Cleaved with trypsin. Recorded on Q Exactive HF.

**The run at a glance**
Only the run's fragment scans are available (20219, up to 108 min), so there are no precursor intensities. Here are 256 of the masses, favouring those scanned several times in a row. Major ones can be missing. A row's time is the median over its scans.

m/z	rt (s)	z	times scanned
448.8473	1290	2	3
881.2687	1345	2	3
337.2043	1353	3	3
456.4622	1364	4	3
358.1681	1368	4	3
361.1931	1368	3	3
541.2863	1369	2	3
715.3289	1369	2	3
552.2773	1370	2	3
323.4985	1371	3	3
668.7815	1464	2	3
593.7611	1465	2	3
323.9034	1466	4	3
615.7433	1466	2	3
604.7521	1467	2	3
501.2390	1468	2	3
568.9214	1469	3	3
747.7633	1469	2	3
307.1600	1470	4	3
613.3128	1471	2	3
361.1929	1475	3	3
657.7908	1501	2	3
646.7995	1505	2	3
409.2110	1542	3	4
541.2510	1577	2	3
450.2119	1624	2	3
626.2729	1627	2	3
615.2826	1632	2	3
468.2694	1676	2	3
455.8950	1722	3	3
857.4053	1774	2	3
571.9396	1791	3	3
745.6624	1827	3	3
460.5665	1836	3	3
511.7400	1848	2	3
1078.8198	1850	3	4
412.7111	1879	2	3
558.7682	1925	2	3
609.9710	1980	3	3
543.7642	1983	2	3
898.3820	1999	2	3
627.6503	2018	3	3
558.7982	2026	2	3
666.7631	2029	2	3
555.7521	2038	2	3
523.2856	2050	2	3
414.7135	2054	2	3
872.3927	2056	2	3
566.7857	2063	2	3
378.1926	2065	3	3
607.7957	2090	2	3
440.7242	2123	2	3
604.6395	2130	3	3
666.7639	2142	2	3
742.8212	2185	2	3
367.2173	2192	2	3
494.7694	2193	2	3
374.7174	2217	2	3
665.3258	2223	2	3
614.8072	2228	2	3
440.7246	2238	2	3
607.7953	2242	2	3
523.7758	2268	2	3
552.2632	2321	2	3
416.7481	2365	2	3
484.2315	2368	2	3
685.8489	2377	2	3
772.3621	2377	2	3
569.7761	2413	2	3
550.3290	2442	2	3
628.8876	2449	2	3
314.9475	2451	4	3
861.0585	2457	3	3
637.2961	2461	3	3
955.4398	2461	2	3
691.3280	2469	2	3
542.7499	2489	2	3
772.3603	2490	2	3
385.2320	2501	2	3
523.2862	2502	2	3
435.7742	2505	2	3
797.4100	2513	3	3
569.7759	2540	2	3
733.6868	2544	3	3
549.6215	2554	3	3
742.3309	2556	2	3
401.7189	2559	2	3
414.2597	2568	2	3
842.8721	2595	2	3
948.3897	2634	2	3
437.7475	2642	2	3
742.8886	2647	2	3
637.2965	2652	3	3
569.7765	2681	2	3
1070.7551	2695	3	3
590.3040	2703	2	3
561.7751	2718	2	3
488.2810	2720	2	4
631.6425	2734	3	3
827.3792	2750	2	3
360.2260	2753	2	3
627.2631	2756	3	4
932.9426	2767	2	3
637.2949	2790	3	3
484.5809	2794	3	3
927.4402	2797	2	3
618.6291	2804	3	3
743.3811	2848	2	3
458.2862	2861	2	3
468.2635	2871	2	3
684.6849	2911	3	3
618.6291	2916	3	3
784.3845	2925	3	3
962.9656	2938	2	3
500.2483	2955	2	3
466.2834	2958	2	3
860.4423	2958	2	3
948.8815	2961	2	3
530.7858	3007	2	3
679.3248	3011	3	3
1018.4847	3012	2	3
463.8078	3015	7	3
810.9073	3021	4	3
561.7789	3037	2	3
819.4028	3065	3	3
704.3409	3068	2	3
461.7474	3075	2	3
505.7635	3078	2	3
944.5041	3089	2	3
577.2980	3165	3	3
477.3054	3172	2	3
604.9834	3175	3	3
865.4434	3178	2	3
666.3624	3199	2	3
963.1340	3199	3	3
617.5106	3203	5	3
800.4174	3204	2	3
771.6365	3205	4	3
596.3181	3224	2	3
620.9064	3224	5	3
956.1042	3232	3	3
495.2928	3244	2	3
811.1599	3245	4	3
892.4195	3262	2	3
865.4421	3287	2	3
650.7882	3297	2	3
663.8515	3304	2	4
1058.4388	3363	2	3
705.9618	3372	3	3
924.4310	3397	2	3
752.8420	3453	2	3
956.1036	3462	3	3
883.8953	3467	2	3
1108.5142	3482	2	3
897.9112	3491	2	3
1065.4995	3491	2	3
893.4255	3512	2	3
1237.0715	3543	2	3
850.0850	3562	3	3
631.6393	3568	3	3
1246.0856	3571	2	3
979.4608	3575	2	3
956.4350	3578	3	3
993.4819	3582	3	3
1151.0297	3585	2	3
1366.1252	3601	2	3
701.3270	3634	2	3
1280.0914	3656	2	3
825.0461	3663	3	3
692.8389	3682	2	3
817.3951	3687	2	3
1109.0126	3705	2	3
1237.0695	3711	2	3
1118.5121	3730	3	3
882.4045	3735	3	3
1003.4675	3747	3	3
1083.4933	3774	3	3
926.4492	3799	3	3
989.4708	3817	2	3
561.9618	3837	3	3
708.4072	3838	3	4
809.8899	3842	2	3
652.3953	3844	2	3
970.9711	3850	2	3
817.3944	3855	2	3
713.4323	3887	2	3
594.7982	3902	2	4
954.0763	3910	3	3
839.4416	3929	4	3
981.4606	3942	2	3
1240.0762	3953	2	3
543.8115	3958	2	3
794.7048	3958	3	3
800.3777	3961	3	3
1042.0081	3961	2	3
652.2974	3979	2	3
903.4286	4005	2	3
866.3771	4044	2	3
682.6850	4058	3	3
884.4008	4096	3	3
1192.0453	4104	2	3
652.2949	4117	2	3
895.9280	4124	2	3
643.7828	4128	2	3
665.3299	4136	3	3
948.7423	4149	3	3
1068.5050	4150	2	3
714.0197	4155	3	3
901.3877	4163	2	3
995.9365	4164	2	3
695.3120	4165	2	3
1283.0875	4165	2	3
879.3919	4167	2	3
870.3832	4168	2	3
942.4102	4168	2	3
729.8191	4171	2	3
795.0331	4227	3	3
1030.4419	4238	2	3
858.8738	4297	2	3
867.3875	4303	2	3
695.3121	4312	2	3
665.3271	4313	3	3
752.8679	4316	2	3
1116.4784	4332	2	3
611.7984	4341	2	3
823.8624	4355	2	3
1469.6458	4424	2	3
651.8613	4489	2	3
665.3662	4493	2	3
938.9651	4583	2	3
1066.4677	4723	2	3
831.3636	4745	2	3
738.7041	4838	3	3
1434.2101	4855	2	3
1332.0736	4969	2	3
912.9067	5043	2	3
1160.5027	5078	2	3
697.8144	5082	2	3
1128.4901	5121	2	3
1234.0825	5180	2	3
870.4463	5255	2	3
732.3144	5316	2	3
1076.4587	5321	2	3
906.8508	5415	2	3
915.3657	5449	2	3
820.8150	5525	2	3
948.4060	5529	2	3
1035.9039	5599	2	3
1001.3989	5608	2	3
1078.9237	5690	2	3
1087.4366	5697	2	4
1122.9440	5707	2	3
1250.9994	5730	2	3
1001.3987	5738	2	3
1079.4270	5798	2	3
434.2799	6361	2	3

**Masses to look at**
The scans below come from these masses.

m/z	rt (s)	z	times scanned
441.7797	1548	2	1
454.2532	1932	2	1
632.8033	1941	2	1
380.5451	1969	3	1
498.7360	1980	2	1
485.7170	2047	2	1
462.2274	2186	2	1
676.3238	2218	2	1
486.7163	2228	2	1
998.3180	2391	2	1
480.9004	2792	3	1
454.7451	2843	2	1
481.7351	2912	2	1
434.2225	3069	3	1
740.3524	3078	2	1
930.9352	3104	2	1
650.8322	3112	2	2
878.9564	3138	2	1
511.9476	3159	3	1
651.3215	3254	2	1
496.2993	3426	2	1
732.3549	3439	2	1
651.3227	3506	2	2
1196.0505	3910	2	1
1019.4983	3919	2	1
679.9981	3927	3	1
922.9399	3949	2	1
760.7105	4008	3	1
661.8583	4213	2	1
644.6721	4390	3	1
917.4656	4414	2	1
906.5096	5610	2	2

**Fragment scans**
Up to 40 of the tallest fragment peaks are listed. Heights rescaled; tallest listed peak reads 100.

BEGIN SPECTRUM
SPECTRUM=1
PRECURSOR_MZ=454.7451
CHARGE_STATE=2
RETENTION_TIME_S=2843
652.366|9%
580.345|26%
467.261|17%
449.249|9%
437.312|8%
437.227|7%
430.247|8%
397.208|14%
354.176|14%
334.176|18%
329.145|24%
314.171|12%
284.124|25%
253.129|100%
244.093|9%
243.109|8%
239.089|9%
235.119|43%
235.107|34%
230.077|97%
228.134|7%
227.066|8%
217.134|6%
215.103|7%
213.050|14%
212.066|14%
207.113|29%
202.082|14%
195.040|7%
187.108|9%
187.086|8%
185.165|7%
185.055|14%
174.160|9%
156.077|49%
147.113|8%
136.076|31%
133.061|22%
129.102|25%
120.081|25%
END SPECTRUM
Top candidate: DNVLITPH (95%)
Ions assigned: y1 156.077 | a2 202.082 | b2-H2O 212.066 | b2-NH3 213.050 | b2 230.077 | y2-H2O 235.119 | y2 253.129 | b3 329.145 | y3 354.176 | y4-H2O 449.249 | y4 467.261 | y5 580.345

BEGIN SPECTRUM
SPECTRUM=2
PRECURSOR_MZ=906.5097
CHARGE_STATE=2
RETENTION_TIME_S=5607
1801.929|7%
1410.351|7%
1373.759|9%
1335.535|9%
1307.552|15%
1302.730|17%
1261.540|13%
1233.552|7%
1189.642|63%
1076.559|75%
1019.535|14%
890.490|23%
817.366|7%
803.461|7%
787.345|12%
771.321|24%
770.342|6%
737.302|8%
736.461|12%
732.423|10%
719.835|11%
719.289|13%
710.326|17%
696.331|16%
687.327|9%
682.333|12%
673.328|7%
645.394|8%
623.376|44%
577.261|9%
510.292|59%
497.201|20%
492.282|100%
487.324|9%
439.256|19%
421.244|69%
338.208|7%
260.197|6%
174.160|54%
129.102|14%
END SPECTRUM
Top candidate: [Gln->pyro-Glu]-QLITAIIGESASASNLLK (99%)
Ions assigned: y1-H2O 129.102 | y2 260.197 | b3 338.208 | b4-H2O 421.244 | b4 439.256 | y4 487.324 | b5-H2O 492.282 | b5 510.292 | b6 623.376 | y6 645.394 | y7 732.423 | b7 736.461 | y8 803.461 | y9 890.490 | y10 1019.535 | y11 1076.559 | y12 1189.642 | y13 1302.730 | y14 1373.759

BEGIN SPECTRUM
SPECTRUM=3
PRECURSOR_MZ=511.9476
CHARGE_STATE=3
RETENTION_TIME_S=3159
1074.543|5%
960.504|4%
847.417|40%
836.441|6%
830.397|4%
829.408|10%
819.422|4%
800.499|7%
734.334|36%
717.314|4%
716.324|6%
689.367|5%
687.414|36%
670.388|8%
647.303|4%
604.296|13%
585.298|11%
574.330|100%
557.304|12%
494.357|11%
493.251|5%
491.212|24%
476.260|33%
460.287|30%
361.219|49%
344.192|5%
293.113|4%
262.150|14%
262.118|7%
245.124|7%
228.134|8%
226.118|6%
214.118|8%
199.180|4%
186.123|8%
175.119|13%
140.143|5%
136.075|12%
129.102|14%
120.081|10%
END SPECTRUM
Top candidate: DKPTYEIINVVSR (95%)
Ions assigned: Y immonium 136.075 | y1 175.119 | internal NV-CO 186.123 | internal NV 214.118 | b2-H2O 226.118 | internal IN 228.134 | y2-NH3 245.124 | y2 262.150 | internal YE 293.113 | y3-NH3 344.192 | y3 361.219 | y4 460.287 | internal PTYE 491.212 | y5-NH3 557.304 | y5 574.330 | internal PTYEI 604.296 | y6-NH3 670.388 | y6 687.414 | b6-H2O 716.324 | b6-NH3 717.314 | b6 734.334 | y7 800.499 | a7 819.422 | b7-H2O 829.408 | b7-NH3 830.397 | b7 847.417 | b8 960.504 | b9 1074.543

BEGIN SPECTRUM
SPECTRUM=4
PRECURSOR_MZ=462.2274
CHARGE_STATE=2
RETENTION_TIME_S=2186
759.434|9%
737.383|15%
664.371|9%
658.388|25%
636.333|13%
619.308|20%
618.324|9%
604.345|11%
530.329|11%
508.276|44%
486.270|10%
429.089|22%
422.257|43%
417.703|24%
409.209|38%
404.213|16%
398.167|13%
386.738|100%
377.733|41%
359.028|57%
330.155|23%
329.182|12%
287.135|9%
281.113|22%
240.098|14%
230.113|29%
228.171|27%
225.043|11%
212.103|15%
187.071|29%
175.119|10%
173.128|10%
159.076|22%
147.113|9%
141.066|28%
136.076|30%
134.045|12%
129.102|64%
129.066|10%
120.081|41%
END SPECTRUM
Top candidate: ADTQVKFD (99%)
Ions assigned: F immonium 120.081 | y1 134.045 | a2 159.076 | b2 187.071 | y2 281.113 | internal TQV 329.182 | b4-H2O 398.167 | y3 409.209 | y7-H2O^2 417.703 | y4 508.276 | y5-H2O 618.324 | y5-NH3 619.308 | y5 636.333 | y6 737.383

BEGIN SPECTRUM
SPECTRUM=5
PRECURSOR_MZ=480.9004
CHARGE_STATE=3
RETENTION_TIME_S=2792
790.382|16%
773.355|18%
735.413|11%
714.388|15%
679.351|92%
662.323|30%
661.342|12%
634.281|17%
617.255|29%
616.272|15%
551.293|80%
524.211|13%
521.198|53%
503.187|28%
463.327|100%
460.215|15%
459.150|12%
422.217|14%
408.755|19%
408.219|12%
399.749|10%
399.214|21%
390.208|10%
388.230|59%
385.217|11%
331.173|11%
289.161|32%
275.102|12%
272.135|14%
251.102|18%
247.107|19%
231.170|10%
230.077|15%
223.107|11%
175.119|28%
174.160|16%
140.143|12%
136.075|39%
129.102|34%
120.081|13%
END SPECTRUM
Top candidate: QYDNLQQYVNR (99%)
Ions assigned: Y immonium 136.075 | y1 175.119 | internal DN 230.077 | y2-NH3 272.135 | b2-NH3 275.102 | y2 289.161 | y3 388.230 | b4-H2O 503.187 | b4 521.198 | y4 551.293 | b5-H2O 616.272 | b5-NH3 617.255 | b5 634.281 | y5-NH3 662.323 | y5 679.351 | y6-NH3 790.382

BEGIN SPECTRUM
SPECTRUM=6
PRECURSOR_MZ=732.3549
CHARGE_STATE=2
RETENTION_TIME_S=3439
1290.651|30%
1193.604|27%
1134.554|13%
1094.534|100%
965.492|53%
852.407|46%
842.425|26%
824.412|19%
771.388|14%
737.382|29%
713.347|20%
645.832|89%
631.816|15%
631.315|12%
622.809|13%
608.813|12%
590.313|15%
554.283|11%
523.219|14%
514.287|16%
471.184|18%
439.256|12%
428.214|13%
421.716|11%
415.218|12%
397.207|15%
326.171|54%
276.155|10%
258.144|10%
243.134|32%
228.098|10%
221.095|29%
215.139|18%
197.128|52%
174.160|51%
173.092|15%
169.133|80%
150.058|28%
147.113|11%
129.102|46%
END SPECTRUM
Top candidate: IETAVAADAVQSSAM (99%)
Ions assigned: y1 150.058 | a2 215.139 | y2 221.095 | b2 243.134 | b3-H2O 326.171 | b4-H2O 397.207 | b4 415.218 | b5 514.287 | y5 523.219 | b8 771.388 | b9-H2O 824.412 | b9 842.425

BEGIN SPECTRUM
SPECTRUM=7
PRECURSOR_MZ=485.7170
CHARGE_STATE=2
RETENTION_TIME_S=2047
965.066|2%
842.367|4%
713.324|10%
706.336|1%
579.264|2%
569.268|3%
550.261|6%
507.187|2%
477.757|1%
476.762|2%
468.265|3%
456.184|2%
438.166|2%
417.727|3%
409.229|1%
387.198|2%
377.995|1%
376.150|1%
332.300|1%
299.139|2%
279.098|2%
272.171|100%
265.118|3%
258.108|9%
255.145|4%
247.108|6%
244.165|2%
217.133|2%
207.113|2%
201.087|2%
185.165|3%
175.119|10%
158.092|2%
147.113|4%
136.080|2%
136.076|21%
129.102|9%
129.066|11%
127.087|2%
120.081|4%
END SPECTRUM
Top candidate: GAEYYDPR (99%)
Ions assigned: b2 129.066 | Y immonium 136.076 | y1-NH3 158.092 | y1 175.119 | internal AE 201.087 | y2-NH3 255.145 | b3 258.108 | y2 272.171 | internal YD 279.098 | internal YDP 376.150 | y3 387.198 | y4 550.261 | y5 713.324 | y6 842.367

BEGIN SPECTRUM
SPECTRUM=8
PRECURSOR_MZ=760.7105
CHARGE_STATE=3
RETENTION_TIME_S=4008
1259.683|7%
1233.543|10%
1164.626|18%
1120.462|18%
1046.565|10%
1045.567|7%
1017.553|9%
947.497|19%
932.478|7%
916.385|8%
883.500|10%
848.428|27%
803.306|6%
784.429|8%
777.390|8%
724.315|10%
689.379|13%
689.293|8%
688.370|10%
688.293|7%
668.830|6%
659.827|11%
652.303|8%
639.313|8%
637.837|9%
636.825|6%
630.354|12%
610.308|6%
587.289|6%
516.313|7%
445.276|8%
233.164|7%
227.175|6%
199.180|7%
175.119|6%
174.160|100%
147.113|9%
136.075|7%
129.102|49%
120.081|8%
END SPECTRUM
Top candidate: SGETEDTTIADLVVAM[Oxidation]NAGQIK isolated at M+1 (90%)
Ions assigned: y1-H2O 129.102 | y1 147.113 | y4 445.276 | y5 516.313 | y6 630.354 | y12^2 637.837 | y7 777.390 | y8-CH4SO 784.429 | b8-H2O 803.306 | y8 848.428 | y9-CH4SO 883.500 | b9-H2O 916.385 | y9 947.497 | y10 1046.565 | b11 1120.462 | b12 1233.543

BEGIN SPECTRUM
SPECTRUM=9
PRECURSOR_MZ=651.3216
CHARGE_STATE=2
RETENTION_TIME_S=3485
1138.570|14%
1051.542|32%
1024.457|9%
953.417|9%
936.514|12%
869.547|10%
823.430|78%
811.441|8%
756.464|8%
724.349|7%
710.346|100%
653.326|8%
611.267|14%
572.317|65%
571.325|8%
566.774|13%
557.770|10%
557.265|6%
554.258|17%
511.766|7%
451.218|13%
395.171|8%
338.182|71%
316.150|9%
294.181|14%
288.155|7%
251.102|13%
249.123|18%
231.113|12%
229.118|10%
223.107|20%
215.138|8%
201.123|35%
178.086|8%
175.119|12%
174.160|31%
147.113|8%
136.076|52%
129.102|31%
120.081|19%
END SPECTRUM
Top candidate: YSN[Deamidated]LLGVTDYR (50%) or YSN[Deamidated]LIGVTDYR (50%)
Ions assigned (top candidate): Y immonium 136.076 | y1 175.119 | internal VT 201.123 | a2 223.107 | internal N[Deamidated]L 229.118 | b2 251.102 | internal SN[Deamidated]L 316.150 | y2 338.182 | y4 554.258 | y5 653.326 | y6 710.346 | y7 823.430 | y8 936.514 | y9 1051.542 | y10 1138.570

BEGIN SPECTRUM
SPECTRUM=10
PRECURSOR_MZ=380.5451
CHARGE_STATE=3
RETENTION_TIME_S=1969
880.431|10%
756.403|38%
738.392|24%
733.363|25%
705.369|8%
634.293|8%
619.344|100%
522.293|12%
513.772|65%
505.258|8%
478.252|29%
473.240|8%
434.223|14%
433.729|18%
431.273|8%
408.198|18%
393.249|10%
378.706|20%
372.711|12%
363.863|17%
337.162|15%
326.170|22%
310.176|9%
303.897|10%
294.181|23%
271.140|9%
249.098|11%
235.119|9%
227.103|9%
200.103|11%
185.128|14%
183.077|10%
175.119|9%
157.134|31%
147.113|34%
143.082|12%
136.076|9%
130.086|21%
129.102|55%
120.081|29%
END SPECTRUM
Top candidate: IAAQHPEVFK (99%)
Ions assigned: F immonium 120.081 | y1-H2O 129.102 | y1-NH3 130.086 | internal AA 143.082 | y1 147.113 | a2 157.134 | b2 185.128 | internal AQ 200.103 | internal PE 227.103 | internal HP 235.119 | internal AAQ 271.140 | y2 294.181 | y5^2 310.176 | internal PEV 326.170 | internal AQH 337.162 | y6^2 378.706 | y3 393.249 | internal AAQH 408.198 | y7-H2O^2 433.729 | y7-NH3^2 434.223 | internal PEVF 473.240 | y8^2 478.252 | y9^2 513.772 | y4 522.293 | y5 619.344 | y6-H2O 738.392 | y6 756.403

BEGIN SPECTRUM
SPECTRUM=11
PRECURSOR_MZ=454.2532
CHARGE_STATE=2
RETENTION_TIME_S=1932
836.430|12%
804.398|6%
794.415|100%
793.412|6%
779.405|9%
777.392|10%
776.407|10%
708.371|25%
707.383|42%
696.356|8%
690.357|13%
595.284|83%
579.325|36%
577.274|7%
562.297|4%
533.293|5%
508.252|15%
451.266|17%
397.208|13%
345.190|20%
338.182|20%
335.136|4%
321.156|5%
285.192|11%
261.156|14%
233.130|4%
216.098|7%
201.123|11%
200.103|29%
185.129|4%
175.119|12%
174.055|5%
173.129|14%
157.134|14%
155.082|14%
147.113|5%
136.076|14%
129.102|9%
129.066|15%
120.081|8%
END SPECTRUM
Top candidate: ISQQIYR (99%)
Ions assigned: Y immonium 136.076 | a2 173.129 | y1 175.119 | b2 201.123 | internal SQ 216.098 | y2-NH3 321.156 | y2 338.182 | y3 451.266 | y4-NH3 562.297 | y4 579.325 | y5-NH3 690.357 | y5 707.383 | y6-H2O 776.407 | y6-NH3 777.392 | y6 794.415

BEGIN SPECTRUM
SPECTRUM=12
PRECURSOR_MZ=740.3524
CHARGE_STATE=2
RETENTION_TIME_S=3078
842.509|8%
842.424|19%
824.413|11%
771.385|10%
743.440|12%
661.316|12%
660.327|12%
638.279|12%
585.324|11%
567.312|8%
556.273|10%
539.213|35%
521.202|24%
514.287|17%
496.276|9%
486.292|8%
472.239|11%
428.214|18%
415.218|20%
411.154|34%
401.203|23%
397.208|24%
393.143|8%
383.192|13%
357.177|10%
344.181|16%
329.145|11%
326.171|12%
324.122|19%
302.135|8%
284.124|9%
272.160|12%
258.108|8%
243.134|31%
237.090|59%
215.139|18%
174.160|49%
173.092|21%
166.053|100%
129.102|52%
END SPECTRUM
Against scan 6, this peptide measures about 15.99 Da heavier. Shared peaks include scan 6's b2, b4, b5, b8 and b9. Shifted by that mass: that scan's y1 to 166.053, y2 to 237.090, y5 to 539.213.
Top candidate: IETAVAADAVQSSAM[Oxidation] (99%)
Ions assigned: y1 166.053 | y2-CH4SO 173.092 | a2 215.139 | y2 237.090 | b2 243.134 | internal AAD 258.108 | internal TAV 272.160 | internal ETA-H2O 284.124 | internal ETA 302.135 | y3 324.122 | b3-H2O 326.171 | internal AADA 329.145 | b3 344.181 | internal VAAD 357.177 | y4-H2O 393.143 | b4-H2O 397.208 | internal ETAV 401.203 | y4 411.154 | b4 415.218 | a5 486.292 | b5-H2O 496.276 | b5 514.287 | y5-H2O 521.202 | y5 539.213 | b6-H2O 567.312 | b6 585.324 | y6 638.279 | b8 771.385 | b9-H2O 824.413 | b9 842.424

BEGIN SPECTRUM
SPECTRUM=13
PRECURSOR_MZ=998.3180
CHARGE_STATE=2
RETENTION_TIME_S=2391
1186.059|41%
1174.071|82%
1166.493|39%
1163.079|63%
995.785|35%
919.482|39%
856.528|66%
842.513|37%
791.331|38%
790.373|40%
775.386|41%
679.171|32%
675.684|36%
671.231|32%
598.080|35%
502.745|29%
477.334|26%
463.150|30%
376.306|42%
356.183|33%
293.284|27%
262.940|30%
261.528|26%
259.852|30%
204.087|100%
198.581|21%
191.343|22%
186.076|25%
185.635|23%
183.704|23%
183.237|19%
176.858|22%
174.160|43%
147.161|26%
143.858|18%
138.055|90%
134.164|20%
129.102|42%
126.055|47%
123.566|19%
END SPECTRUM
Top candidate: unknown

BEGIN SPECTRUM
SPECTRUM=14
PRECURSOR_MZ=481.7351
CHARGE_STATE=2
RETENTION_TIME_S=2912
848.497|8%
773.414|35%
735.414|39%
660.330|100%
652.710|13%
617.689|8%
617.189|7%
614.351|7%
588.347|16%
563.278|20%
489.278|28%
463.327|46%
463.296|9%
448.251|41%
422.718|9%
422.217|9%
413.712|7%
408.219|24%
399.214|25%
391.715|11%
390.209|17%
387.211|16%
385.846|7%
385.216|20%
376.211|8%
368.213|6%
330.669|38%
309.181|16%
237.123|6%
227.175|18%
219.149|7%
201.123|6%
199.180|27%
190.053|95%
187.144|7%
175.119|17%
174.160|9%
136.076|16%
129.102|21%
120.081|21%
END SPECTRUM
Top candidate: [Acetyl]-M[Oxidation]LPDSSVR (99%)
Ions assigned: y1 175.119 | b1 190.053 | y6^2 330.669 | y7^2 387.211 | y4 448.251 | y5 563.278 | y6 660.330 | y7 773.414

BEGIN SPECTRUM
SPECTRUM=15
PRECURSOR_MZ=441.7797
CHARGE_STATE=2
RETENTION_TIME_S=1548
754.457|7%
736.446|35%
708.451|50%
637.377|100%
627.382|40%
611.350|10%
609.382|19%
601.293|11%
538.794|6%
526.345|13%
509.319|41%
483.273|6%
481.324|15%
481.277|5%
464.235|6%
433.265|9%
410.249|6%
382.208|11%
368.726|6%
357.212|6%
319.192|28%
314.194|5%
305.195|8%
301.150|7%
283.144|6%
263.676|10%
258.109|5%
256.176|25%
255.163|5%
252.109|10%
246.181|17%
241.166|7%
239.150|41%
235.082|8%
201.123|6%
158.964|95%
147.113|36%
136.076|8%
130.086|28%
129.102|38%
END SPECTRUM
Top candidate: VRPGVQVK (95%)
Ions assigned: y1-H2O 129.102 | y1-NH3 130.086 | y1 147.113 | b2-NH3 239.150 | y2 246.181 | b5^2 255.163 | b2 256.176 | y6^2 314.194 | b6^2 319.192 | y3-NH3 357.212 | b7^2 368.726 | internal PGVQ 382.208 | b4 410.249 | prec-NH3^2 433.265 | internal PGVQV 481.277 | a5 481.324 | b5 509.319 | a6 609.382 | y6 627.382 | b6 637.377 | a7 708.451 | b7 736.446

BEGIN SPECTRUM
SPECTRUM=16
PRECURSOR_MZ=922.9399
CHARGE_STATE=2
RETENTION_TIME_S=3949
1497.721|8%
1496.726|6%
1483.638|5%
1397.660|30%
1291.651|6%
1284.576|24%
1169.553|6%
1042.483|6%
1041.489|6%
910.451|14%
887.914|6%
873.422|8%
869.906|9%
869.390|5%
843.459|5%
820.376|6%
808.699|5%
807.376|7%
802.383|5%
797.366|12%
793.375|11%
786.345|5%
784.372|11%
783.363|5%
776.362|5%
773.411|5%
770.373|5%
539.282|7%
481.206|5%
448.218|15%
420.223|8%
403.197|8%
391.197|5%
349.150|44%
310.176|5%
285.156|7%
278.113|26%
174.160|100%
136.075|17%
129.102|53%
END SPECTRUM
Top candidate: YNAVIDQMLEEGTAYK (99%)
Ions assigned: y1-H2O 129.102 | Y immonium 136.075 | b2 278.113 | internal NAV 285.156 | y2 310.176 | b3 349.150 | a4 420.223 | b4 448.218 | y5 539.282 | y7 797.366 | y8 910.451 | y9 1041.489 | y9 isotope 1042.483 | y10 1169.553 | y11 1284.576 | y12 1397.660 | y13 1496.726 | y13 isotope 1497.721

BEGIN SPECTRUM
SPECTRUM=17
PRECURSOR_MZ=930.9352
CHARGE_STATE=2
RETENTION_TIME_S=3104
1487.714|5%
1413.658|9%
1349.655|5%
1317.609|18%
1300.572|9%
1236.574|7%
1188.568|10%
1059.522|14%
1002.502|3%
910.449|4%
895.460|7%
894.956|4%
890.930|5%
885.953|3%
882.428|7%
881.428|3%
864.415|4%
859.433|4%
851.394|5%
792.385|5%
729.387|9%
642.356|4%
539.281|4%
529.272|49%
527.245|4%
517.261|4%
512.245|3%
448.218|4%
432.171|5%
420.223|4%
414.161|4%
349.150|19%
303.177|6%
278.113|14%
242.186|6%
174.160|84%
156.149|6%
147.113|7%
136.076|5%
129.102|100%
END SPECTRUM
Relative to scan 16, this peptide measures about 15.99 Da heavier. The peaks in common include that scan's b2, b3, b4, y5 and y8. Shifted by that mass: that scan's y11 to 1300.572, y12 to 1413.658.
Top candidate: YNAVIDQM[Oxidation]LEEGTAYK (90%)
Ions assigned: y1-H2O 129.102 | Y immonium 136.076 | y1 147.113 | b2 278.113 | b3 349.150 | a4 420.223 | b4 448.218 | y5 539.281 | y14^2 792.385 | y8 910.449 | y11-CH4SO 1236.574 | y11 1300.572 | y12-CH4SO 1349.655 | y12 1413.658

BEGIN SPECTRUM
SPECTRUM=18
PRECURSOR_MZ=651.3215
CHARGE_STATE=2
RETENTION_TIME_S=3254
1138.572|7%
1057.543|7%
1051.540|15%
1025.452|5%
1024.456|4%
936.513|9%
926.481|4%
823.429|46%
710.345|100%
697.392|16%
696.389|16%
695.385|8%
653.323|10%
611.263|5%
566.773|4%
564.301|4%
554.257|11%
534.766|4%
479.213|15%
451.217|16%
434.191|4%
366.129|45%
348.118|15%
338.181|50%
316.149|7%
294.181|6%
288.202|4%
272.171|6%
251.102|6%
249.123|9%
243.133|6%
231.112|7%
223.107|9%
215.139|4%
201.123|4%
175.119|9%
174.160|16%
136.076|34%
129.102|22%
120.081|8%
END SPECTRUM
Top candidate: YSN[Deamidated]LLGVTDYR (50%) or YSN[Deamidated]LIGVTDYR (50%)
Ions assigned (top candidate): Y immonium 136.076 | y1 175.119 | internal VT 201.123 | a2 223.107 | b2 251.102 | internal SN[Deamidated]L 316.149 | y2 338.181 | b3-H2O 348.118 | b3 366.129 | a4 451.217 | b4 479.213 | y4 554.257 | y5 653.323 | y6 710.345 | y7 823.429 | y8 936.513 | y9 1051.540 | y10 1138.572

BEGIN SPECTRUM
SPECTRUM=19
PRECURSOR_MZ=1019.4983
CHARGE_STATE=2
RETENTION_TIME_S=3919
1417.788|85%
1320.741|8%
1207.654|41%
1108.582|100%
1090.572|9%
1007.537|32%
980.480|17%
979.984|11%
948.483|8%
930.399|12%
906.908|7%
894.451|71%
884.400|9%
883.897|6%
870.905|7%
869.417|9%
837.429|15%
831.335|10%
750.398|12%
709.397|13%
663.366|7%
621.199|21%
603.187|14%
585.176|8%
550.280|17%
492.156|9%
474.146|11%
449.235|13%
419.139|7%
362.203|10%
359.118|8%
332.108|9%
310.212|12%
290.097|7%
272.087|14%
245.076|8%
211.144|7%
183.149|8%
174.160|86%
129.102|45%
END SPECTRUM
Top candidate: DSSSDEPIVTLGSSLTSSQK (99%)
Ions assigned: y1-H2O 129.102 | internal PI-CO 183.149 | internal PI 211.144 | internal DE 245.076 | b3-H2O 272.087 | b3 290.097 | internal PIV 310.212 | internal SDE 332.108 | b4-H2O 359.118 | y3 362.203 | internal SSDE 419.139 | y4 449.235 | b5-H2O 474.146 | b5 492.156 | y5 550.280 | b6-H2O 603.187 | b6 621.199 | y6 663.366 | y14^2 709.397 | y7 750.398 | b8 831.335 | y8 837.429 | y9 894.451 | b9 930.399 | y10 1007.537 | y11-H2O 1090.572 | y11 1108.582 | y12 1207.654 | y13 1320.741 | y14 1417.788

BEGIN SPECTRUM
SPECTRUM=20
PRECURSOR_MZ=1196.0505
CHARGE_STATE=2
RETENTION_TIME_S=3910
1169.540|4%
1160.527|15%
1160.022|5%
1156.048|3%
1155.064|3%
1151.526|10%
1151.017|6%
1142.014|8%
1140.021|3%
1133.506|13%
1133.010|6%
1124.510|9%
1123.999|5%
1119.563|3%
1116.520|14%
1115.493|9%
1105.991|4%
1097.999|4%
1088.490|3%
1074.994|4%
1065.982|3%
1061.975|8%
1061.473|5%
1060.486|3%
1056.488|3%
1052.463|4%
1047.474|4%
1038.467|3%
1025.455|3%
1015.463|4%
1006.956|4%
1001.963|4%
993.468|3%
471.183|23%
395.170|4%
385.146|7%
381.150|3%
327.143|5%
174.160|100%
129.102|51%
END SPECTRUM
Top candidate: unknown

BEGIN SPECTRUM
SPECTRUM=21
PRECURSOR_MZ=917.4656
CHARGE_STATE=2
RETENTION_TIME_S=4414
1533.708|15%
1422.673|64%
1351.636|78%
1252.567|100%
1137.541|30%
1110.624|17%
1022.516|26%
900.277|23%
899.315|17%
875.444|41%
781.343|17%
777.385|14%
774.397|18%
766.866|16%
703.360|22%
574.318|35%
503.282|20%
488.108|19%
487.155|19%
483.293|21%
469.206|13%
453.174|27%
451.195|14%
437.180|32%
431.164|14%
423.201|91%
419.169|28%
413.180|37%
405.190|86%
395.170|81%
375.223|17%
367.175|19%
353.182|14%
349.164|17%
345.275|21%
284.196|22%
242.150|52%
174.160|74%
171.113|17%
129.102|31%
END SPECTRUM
Top candidate: GLLQAVDDFTAEAQLDK (99%)
Ions assigned: y1-H2O 129.102 | b2 171.113 | internal LQ 242.150 | b3 284.196 | y3 375.223 | b5 483.293 | y4 503.282 | y5 574.318 | y6 703.360 | y14-H2O^2 766.866 | y7 774.397 | y8 875.444 | y9 1022.516 | y10 1137.541 | y11 1252.567 | y12 1351.636 | y13 1422.673 | y14-NH3 1533.708

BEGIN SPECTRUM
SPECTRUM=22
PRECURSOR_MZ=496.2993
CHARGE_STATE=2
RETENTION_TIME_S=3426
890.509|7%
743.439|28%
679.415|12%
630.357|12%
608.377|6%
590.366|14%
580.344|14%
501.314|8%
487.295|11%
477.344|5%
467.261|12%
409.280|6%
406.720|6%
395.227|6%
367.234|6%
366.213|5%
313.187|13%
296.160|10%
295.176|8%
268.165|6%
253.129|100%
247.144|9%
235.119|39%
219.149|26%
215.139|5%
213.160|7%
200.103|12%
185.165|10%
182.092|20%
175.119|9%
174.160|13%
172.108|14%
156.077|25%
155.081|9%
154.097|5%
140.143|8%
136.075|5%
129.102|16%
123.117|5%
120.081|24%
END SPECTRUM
Top candidate: QAIVLTLPH (99%)
Ions assigned: y1 156.077 | a2 172.108 | b2-H2O 182.092 | internal IV-CO 185.165 | b2 200.103 | internal IV 213.160 | internal LT 215.139 | y2-H2O 235.119 | y2 253.129 | b3-H2O 295.176 | b3-NH3 296.160 | b3 313.187 | y3 366.213 | b4-NH3 395.227 | y4 467.261 | prec-H2O^2 487.295 | y5 580.344 | b6-H2O 608.377 | y6 679.415

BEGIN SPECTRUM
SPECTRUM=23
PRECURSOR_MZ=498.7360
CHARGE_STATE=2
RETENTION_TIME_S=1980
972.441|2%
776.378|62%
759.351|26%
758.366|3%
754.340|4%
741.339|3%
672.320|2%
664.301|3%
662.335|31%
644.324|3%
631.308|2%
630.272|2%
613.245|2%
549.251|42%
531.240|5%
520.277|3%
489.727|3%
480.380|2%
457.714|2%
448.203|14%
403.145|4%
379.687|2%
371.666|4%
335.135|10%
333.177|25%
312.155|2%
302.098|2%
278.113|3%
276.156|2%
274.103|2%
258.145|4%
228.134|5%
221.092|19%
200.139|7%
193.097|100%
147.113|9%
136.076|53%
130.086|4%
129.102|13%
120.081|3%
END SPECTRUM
Top candidate: GYNLTDGEK (99%)
Ions assigned: y1-H2O 129.102 | y1-NH3 130.086 | Y immonium 136.076 | y1 147.113 | a2 193.097 | internal NL-CO 200.139 | b2 221.092 | internal NL 228.134 | y2-H2O 258.145 | internal TDG 274.103 | y2 276.156 | internal YN 278.113 | internal DGE 302.098 | y3 333.177 | b3 335.135 | y7-H2O^2 379.687 | internal TDGE 403.145 | y4 448.203 | prec-H2O^2 489.727 | y5-H2O 531.240 | y5 549.251 | y6-H2O 644.324 | y6 662.335 | y7-H2O 758.366 | y7-NH3 759.351 | y7 776.378

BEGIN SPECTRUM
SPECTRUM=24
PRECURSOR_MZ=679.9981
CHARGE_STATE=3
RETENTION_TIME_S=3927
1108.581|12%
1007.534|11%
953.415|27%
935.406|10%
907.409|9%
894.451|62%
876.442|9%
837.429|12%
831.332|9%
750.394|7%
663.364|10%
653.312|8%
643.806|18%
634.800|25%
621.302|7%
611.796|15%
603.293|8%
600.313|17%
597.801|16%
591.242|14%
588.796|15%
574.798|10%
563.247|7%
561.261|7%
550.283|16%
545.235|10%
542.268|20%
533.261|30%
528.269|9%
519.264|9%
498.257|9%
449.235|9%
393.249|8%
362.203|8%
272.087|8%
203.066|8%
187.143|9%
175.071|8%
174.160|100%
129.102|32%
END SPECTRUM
The same neutral mass as scan 19, at another charge and at about the same time. Recurring here: that scan's y4, y5, y6, y7, y8, y9, y10 and y11.
Top candidate: DSSSDEPIVTLGSSLTSSQK (99%)
Ions assigned: y1-H2O 129.102 | a2 175.071 | b2 203.066 | b3-H2O 272.087 | y3 362.203 | y4 449.235 | y5 550.283 | y6 663.364 | y7 750.394 | b8 831.332 | y8 837.429 | y9-H2O 876.442 | y9 894.451 | y10 1007.534 | y11 1108.581

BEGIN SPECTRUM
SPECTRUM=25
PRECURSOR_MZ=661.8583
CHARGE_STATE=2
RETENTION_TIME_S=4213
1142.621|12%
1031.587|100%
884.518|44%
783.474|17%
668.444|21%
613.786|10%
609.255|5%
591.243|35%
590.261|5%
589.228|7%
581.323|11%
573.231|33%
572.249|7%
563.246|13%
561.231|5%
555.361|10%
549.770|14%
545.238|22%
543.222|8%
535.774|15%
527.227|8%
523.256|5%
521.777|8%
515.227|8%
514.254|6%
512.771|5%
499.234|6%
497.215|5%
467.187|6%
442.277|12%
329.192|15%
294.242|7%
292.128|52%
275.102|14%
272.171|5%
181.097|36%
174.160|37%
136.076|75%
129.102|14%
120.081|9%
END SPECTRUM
Top candidate: YQFTDILLGPR (99%)
Ions assigned: F immonium 120.081 | Y immonium 136.076 | y2 272.171 | b2-NH3 275.102 | b2 292.128 | y3 329.192 | y4 442.277 | y5 555.361 | y6 668.444 | y7 783.474 | y8 884.518 | y9 1031.587 | y10-NH3 1142.621

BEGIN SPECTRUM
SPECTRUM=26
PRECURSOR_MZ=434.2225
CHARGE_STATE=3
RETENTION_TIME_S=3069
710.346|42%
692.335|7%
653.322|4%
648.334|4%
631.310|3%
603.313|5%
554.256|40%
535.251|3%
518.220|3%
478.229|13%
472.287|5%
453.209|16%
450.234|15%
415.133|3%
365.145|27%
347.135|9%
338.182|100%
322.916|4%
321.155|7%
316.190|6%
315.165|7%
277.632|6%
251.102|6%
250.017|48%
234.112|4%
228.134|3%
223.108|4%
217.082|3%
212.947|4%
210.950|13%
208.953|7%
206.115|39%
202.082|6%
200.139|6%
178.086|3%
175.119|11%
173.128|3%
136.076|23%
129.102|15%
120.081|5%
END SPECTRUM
Top candidate: YSNLIGVTDYR (70%) or YSNLLGVTDYR (25%)
Ions assigned (top candidate): Y immonium 136.076 | y1 175.119 | internal NL-CO 200.139 | internal SN 202.082 | internal TD 217.082 | a2 223.108 | internal NL 228.134 | b2 251.102 | y4^2 277.632 | internal SNL 315.165 | y2-NH3 321.155 | y2 338.182 | b3-H2O 347.135 | b3 365.145 | a4 450.234 | y3 453.209 | b4 478.229 | y4 554.256 | b6-NH3 631.310 | b6 648.334 | y5 653.322 | y6-H2O 692.335 | y6 710.346

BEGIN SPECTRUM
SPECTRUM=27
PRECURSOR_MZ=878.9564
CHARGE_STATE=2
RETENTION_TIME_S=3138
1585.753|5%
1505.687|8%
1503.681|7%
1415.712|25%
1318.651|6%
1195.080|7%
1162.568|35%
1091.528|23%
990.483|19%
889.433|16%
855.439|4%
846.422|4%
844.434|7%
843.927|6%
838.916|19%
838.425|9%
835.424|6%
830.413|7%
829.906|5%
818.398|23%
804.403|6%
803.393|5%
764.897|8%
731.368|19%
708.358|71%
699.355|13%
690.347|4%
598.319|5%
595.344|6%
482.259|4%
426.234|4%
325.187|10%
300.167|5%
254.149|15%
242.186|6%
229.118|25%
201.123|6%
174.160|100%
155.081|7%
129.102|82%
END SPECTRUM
Top candidate: VEIPGVATTASPSSEVGR (99%)
Ions assigned: internal PG 155.081 | a2 201.123 | b2 229.118 | internal PGV 254.149 | internal PGVA 325.187 | internal PGVAT 426.234 | b6 595.344 | y15-H2O^2 699.355 | y15^2 708.358 | y7 731.368 | y16^2 764.897 | y8 818.398 | y9 889.433 | y10 990.483 | y11 1091.528 | y12 1162.568 | y14 1318.651 | y15 1415.712

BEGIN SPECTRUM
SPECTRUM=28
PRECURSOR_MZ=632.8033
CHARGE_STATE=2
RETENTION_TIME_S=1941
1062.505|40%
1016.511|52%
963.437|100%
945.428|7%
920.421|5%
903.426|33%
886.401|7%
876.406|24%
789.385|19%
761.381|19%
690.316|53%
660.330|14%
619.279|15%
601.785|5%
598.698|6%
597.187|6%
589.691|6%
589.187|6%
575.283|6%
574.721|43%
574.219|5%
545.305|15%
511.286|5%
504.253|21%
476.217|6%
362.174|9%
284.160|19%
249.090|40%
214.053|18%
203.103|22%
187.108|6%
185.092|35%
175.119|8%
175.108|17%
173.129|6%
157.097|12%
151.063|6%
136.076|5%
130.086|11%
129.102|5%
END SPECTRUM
Top candidate: TTVSDTDAEVAR (99%)
Ions assigned: a2 175.108 | y1 175.119 | b2-H2O 185.092 | internal VS 187.108 | b2 203.103 | b3-H2O 284.160 | y5 545.305 | y6 660.330 | y7 761.381 | y8 876.406 | y9-H2O 945.428 | y9 963.437 | y10 1062.505

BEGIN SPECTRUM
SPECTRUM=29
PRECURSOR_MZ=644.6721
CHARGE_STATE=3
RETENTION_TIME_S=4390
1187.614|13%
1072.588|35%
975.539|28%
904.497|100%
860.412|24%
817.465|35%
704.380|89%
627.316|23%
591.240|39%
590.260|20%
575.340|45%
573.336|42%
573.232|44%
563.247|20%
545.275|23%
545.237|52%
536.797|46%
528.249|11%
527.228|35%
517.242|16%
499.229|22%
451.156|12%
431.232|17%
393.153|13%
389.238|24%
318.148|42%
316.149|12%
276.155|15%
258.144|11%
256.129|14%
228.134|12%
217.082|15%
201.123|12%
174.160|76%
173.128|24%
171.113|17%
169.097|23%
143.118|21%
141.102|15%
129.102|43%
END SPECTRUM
Top candidate: GLM[Oxidation]LNVTDPASIESVLEK (99%)
Ions assigned: y1-H2O 129.102 | internal PA-CO 141.102 | a2 143.118 | internal PA 169.097 | b2 171.113 | internal VT-CO 173.128 | internal VT 201.123 | internal TD 217.082 | internal LN 228.134 | internal PAS 256.129 | y2-H2O 258.144 | y2 276.155 | internal VTD 316.149 | b3 318.148 | y3 389.238 | b4 431.232 | b5-NH3 528.249 | y10^2 536.797 | b5 545.275 | y5 575.340 | b6-NH3 627.316 | y6 704.380 | y7 817.465 | b8 860.412 | y8 904.497 | y9 975.539 | y10 1072.588 | y11 1187.614

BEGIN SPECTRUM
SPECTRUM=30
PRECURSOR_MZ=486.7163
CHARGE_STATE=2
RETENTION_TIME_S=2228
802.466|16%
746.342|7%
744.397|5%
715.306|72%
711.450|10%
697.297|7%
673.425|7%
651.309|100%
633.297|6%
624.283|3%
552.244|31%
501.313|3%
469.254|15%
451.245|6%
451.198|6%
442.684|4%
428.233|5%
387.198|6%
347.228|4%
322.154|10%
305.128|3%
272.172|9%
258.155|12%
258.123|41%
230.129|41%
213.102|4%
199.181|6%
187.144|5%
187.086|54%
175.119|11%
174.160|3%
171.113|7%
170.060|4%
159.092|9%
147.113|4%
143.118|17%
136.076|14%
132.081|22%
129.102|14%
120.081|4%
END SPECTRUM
Top candidate: AWYTEM[Oxidation]R (99%)
Ions assigned: Y immonium 136.076 | W immonium 159.092 | y1 175.119 | a2 230.129 | b2 258.123 | y2-CH4SO 258.155 | y2-NH3 305.128 | y2 322.154 | y3-CH4SO 387.198 | y6-NH3^2 442.684 | y3 451.198 | y4 552.244 | y5-CH4SO 651.309 | y5-H2O 697.297 | y5 715.306

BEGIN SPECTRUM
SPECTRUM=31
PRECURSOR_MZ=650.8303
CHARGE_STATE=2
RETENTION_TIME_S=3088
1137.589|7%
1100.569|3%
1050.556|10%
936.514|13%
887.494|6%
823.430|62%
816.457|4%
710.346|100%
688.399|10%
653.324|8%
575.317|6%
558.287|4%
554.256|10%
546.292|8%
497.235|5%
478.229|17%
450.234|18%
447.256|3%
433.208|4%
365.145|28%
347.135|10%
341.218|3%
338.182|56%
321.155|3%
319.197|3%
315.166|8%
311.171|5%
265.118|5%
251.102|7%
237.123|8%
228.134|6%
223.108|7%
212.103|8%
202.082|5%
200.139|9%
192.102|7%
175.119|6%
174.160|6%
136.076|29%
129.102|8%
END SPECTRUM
Top candidate: YSNLIGVTDYR (70%) or YSNLLGVTDYR (25%)
Ions assigned (top candidate): Y immonium 136.076 | y1 175.119 | internal NL-CO 200.139 | internal SN 202.082 | a2 223.108 | internal NL 228.134 | b2 251.102 | internal SNL 315.166 | y2-NH3 321.155 | y2 338.182 | internal NLI 341.218 | b3-H2O 347.135 | b3 365.145 | a4 450.234 | b4 478.229 | y4 554.256 | y5 653.324 | y6 710.346 | y7 823.430 | y8 936.514 | y9 1050.556 | y10 1137.589

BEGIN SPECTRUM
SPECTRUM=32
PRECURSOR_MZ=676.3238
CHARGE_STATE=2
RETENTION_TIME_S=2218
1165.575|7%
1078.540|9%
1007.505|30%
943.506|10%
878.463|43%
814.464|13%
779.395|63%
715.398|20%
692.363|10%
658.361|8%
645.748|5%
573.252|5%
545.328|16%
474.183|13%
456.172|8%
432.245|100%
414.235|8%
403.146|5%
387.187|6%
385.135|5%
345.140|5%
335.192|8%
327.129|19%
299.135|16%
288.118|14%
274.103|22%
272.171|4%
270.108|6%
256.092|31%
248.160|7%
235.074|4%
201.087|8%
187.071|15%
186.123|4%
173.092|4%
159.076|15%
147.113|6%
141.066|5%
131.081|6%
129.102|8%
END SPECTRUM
Top candidate: ADSAEVSM[Oxidation]IPSTK (99%)
Ions assigned: y1-H2O 129.102 | y1 147.113 | a2 159.076 | internal AE-CO 173.092 | b2 187.071 | internal AE 201.087 | internal SM[Oxidation] 235.074 | y2 248.160 | b3-H2O 256.092 | internal SAE-H2O 270.108 | b3 274.103 | internal SAE 288.118 | b4-H2O 327.129 | y3 335.192 | b4 345.140 | internal SAEV 387.187 | internal DSAE 403.146 | y4-H2O 414.235 | y4 432.245 | b5-H2O 456.172 | b5 474.183 | y5 545.328 | b6 573.252 | y6 692.363 | y7-CH4SO 715.398 | y7 779.395 | y8-CH4SO 814.464 | y8 878.463 | y9-CH4SO 943.506 | y9 1007.505 | y10 1078.540 | y11 1165.575

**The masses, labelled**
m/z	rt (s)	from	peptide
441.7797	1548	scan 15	VRPGVQVK
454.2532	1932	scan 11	ISQQIYR
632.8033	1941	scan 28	TTVSDTDAEVAR
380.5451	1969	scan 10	IAAQHPEVFK
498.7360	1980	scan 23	GYNLTDGEK
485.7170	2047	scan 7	GAEYYDPR
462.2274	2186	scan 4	ADTQVKFD
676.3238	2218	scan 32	ADSAEVSM[Oxidation]IPSTK
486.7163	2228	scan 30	AWYTEM[Oxidation]R
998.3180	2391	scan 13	unknown
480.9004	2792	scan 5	QYDNLQQYVNR
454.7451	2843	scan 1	DNVLITPH
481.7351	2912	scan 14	[Acetyl]-M[Oxidation]LPDSSVR
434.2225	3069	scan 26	YSNLIGVTDYR (I or L uncertain)
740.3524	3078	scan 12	IETAVAADAVQSSAM[Oxidation]
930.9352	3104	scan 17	YNAVIDQM[Oxidation]LEEGTAYK
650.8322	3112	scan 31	YSNLIGVTDYR (I or L uncertain)
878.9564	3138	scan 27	VEIPGVATTASPSSEVGR
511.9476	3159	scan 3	DKPTYEIINVVSR
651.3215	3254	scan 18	YSN[Deamidated]LLGVTDYR (I or L uncertain)
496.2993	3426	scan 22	QAIVLTLPH
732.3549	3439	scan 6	IETAVAADAVQSSAM
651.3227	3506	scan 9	YSN[Deamidated]LLGVTDYR (I or L uncertain)
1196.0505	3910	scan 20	unknown
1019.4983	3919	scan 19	DSSSDEPIVTLGSSLTSSQK
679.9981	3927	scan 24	DSSSDEPIVTLGSSLTSSQK
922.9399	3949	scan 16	YNAVIDQMLEEGTAYK
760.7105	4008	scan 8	SGETEDTTIADLVVAM[Oxidation]NAGQIK isolated at M+1
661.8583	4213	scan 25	YQFTDILLGPR
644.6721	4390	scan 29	GLM[Oxidation]LNVTDPASIESVLEK
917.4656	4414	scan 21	GLLQAVDDFTAEAQLDK
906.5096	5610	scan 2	[Gln->pyro-Glu]-QLITAIIGESASASNLLK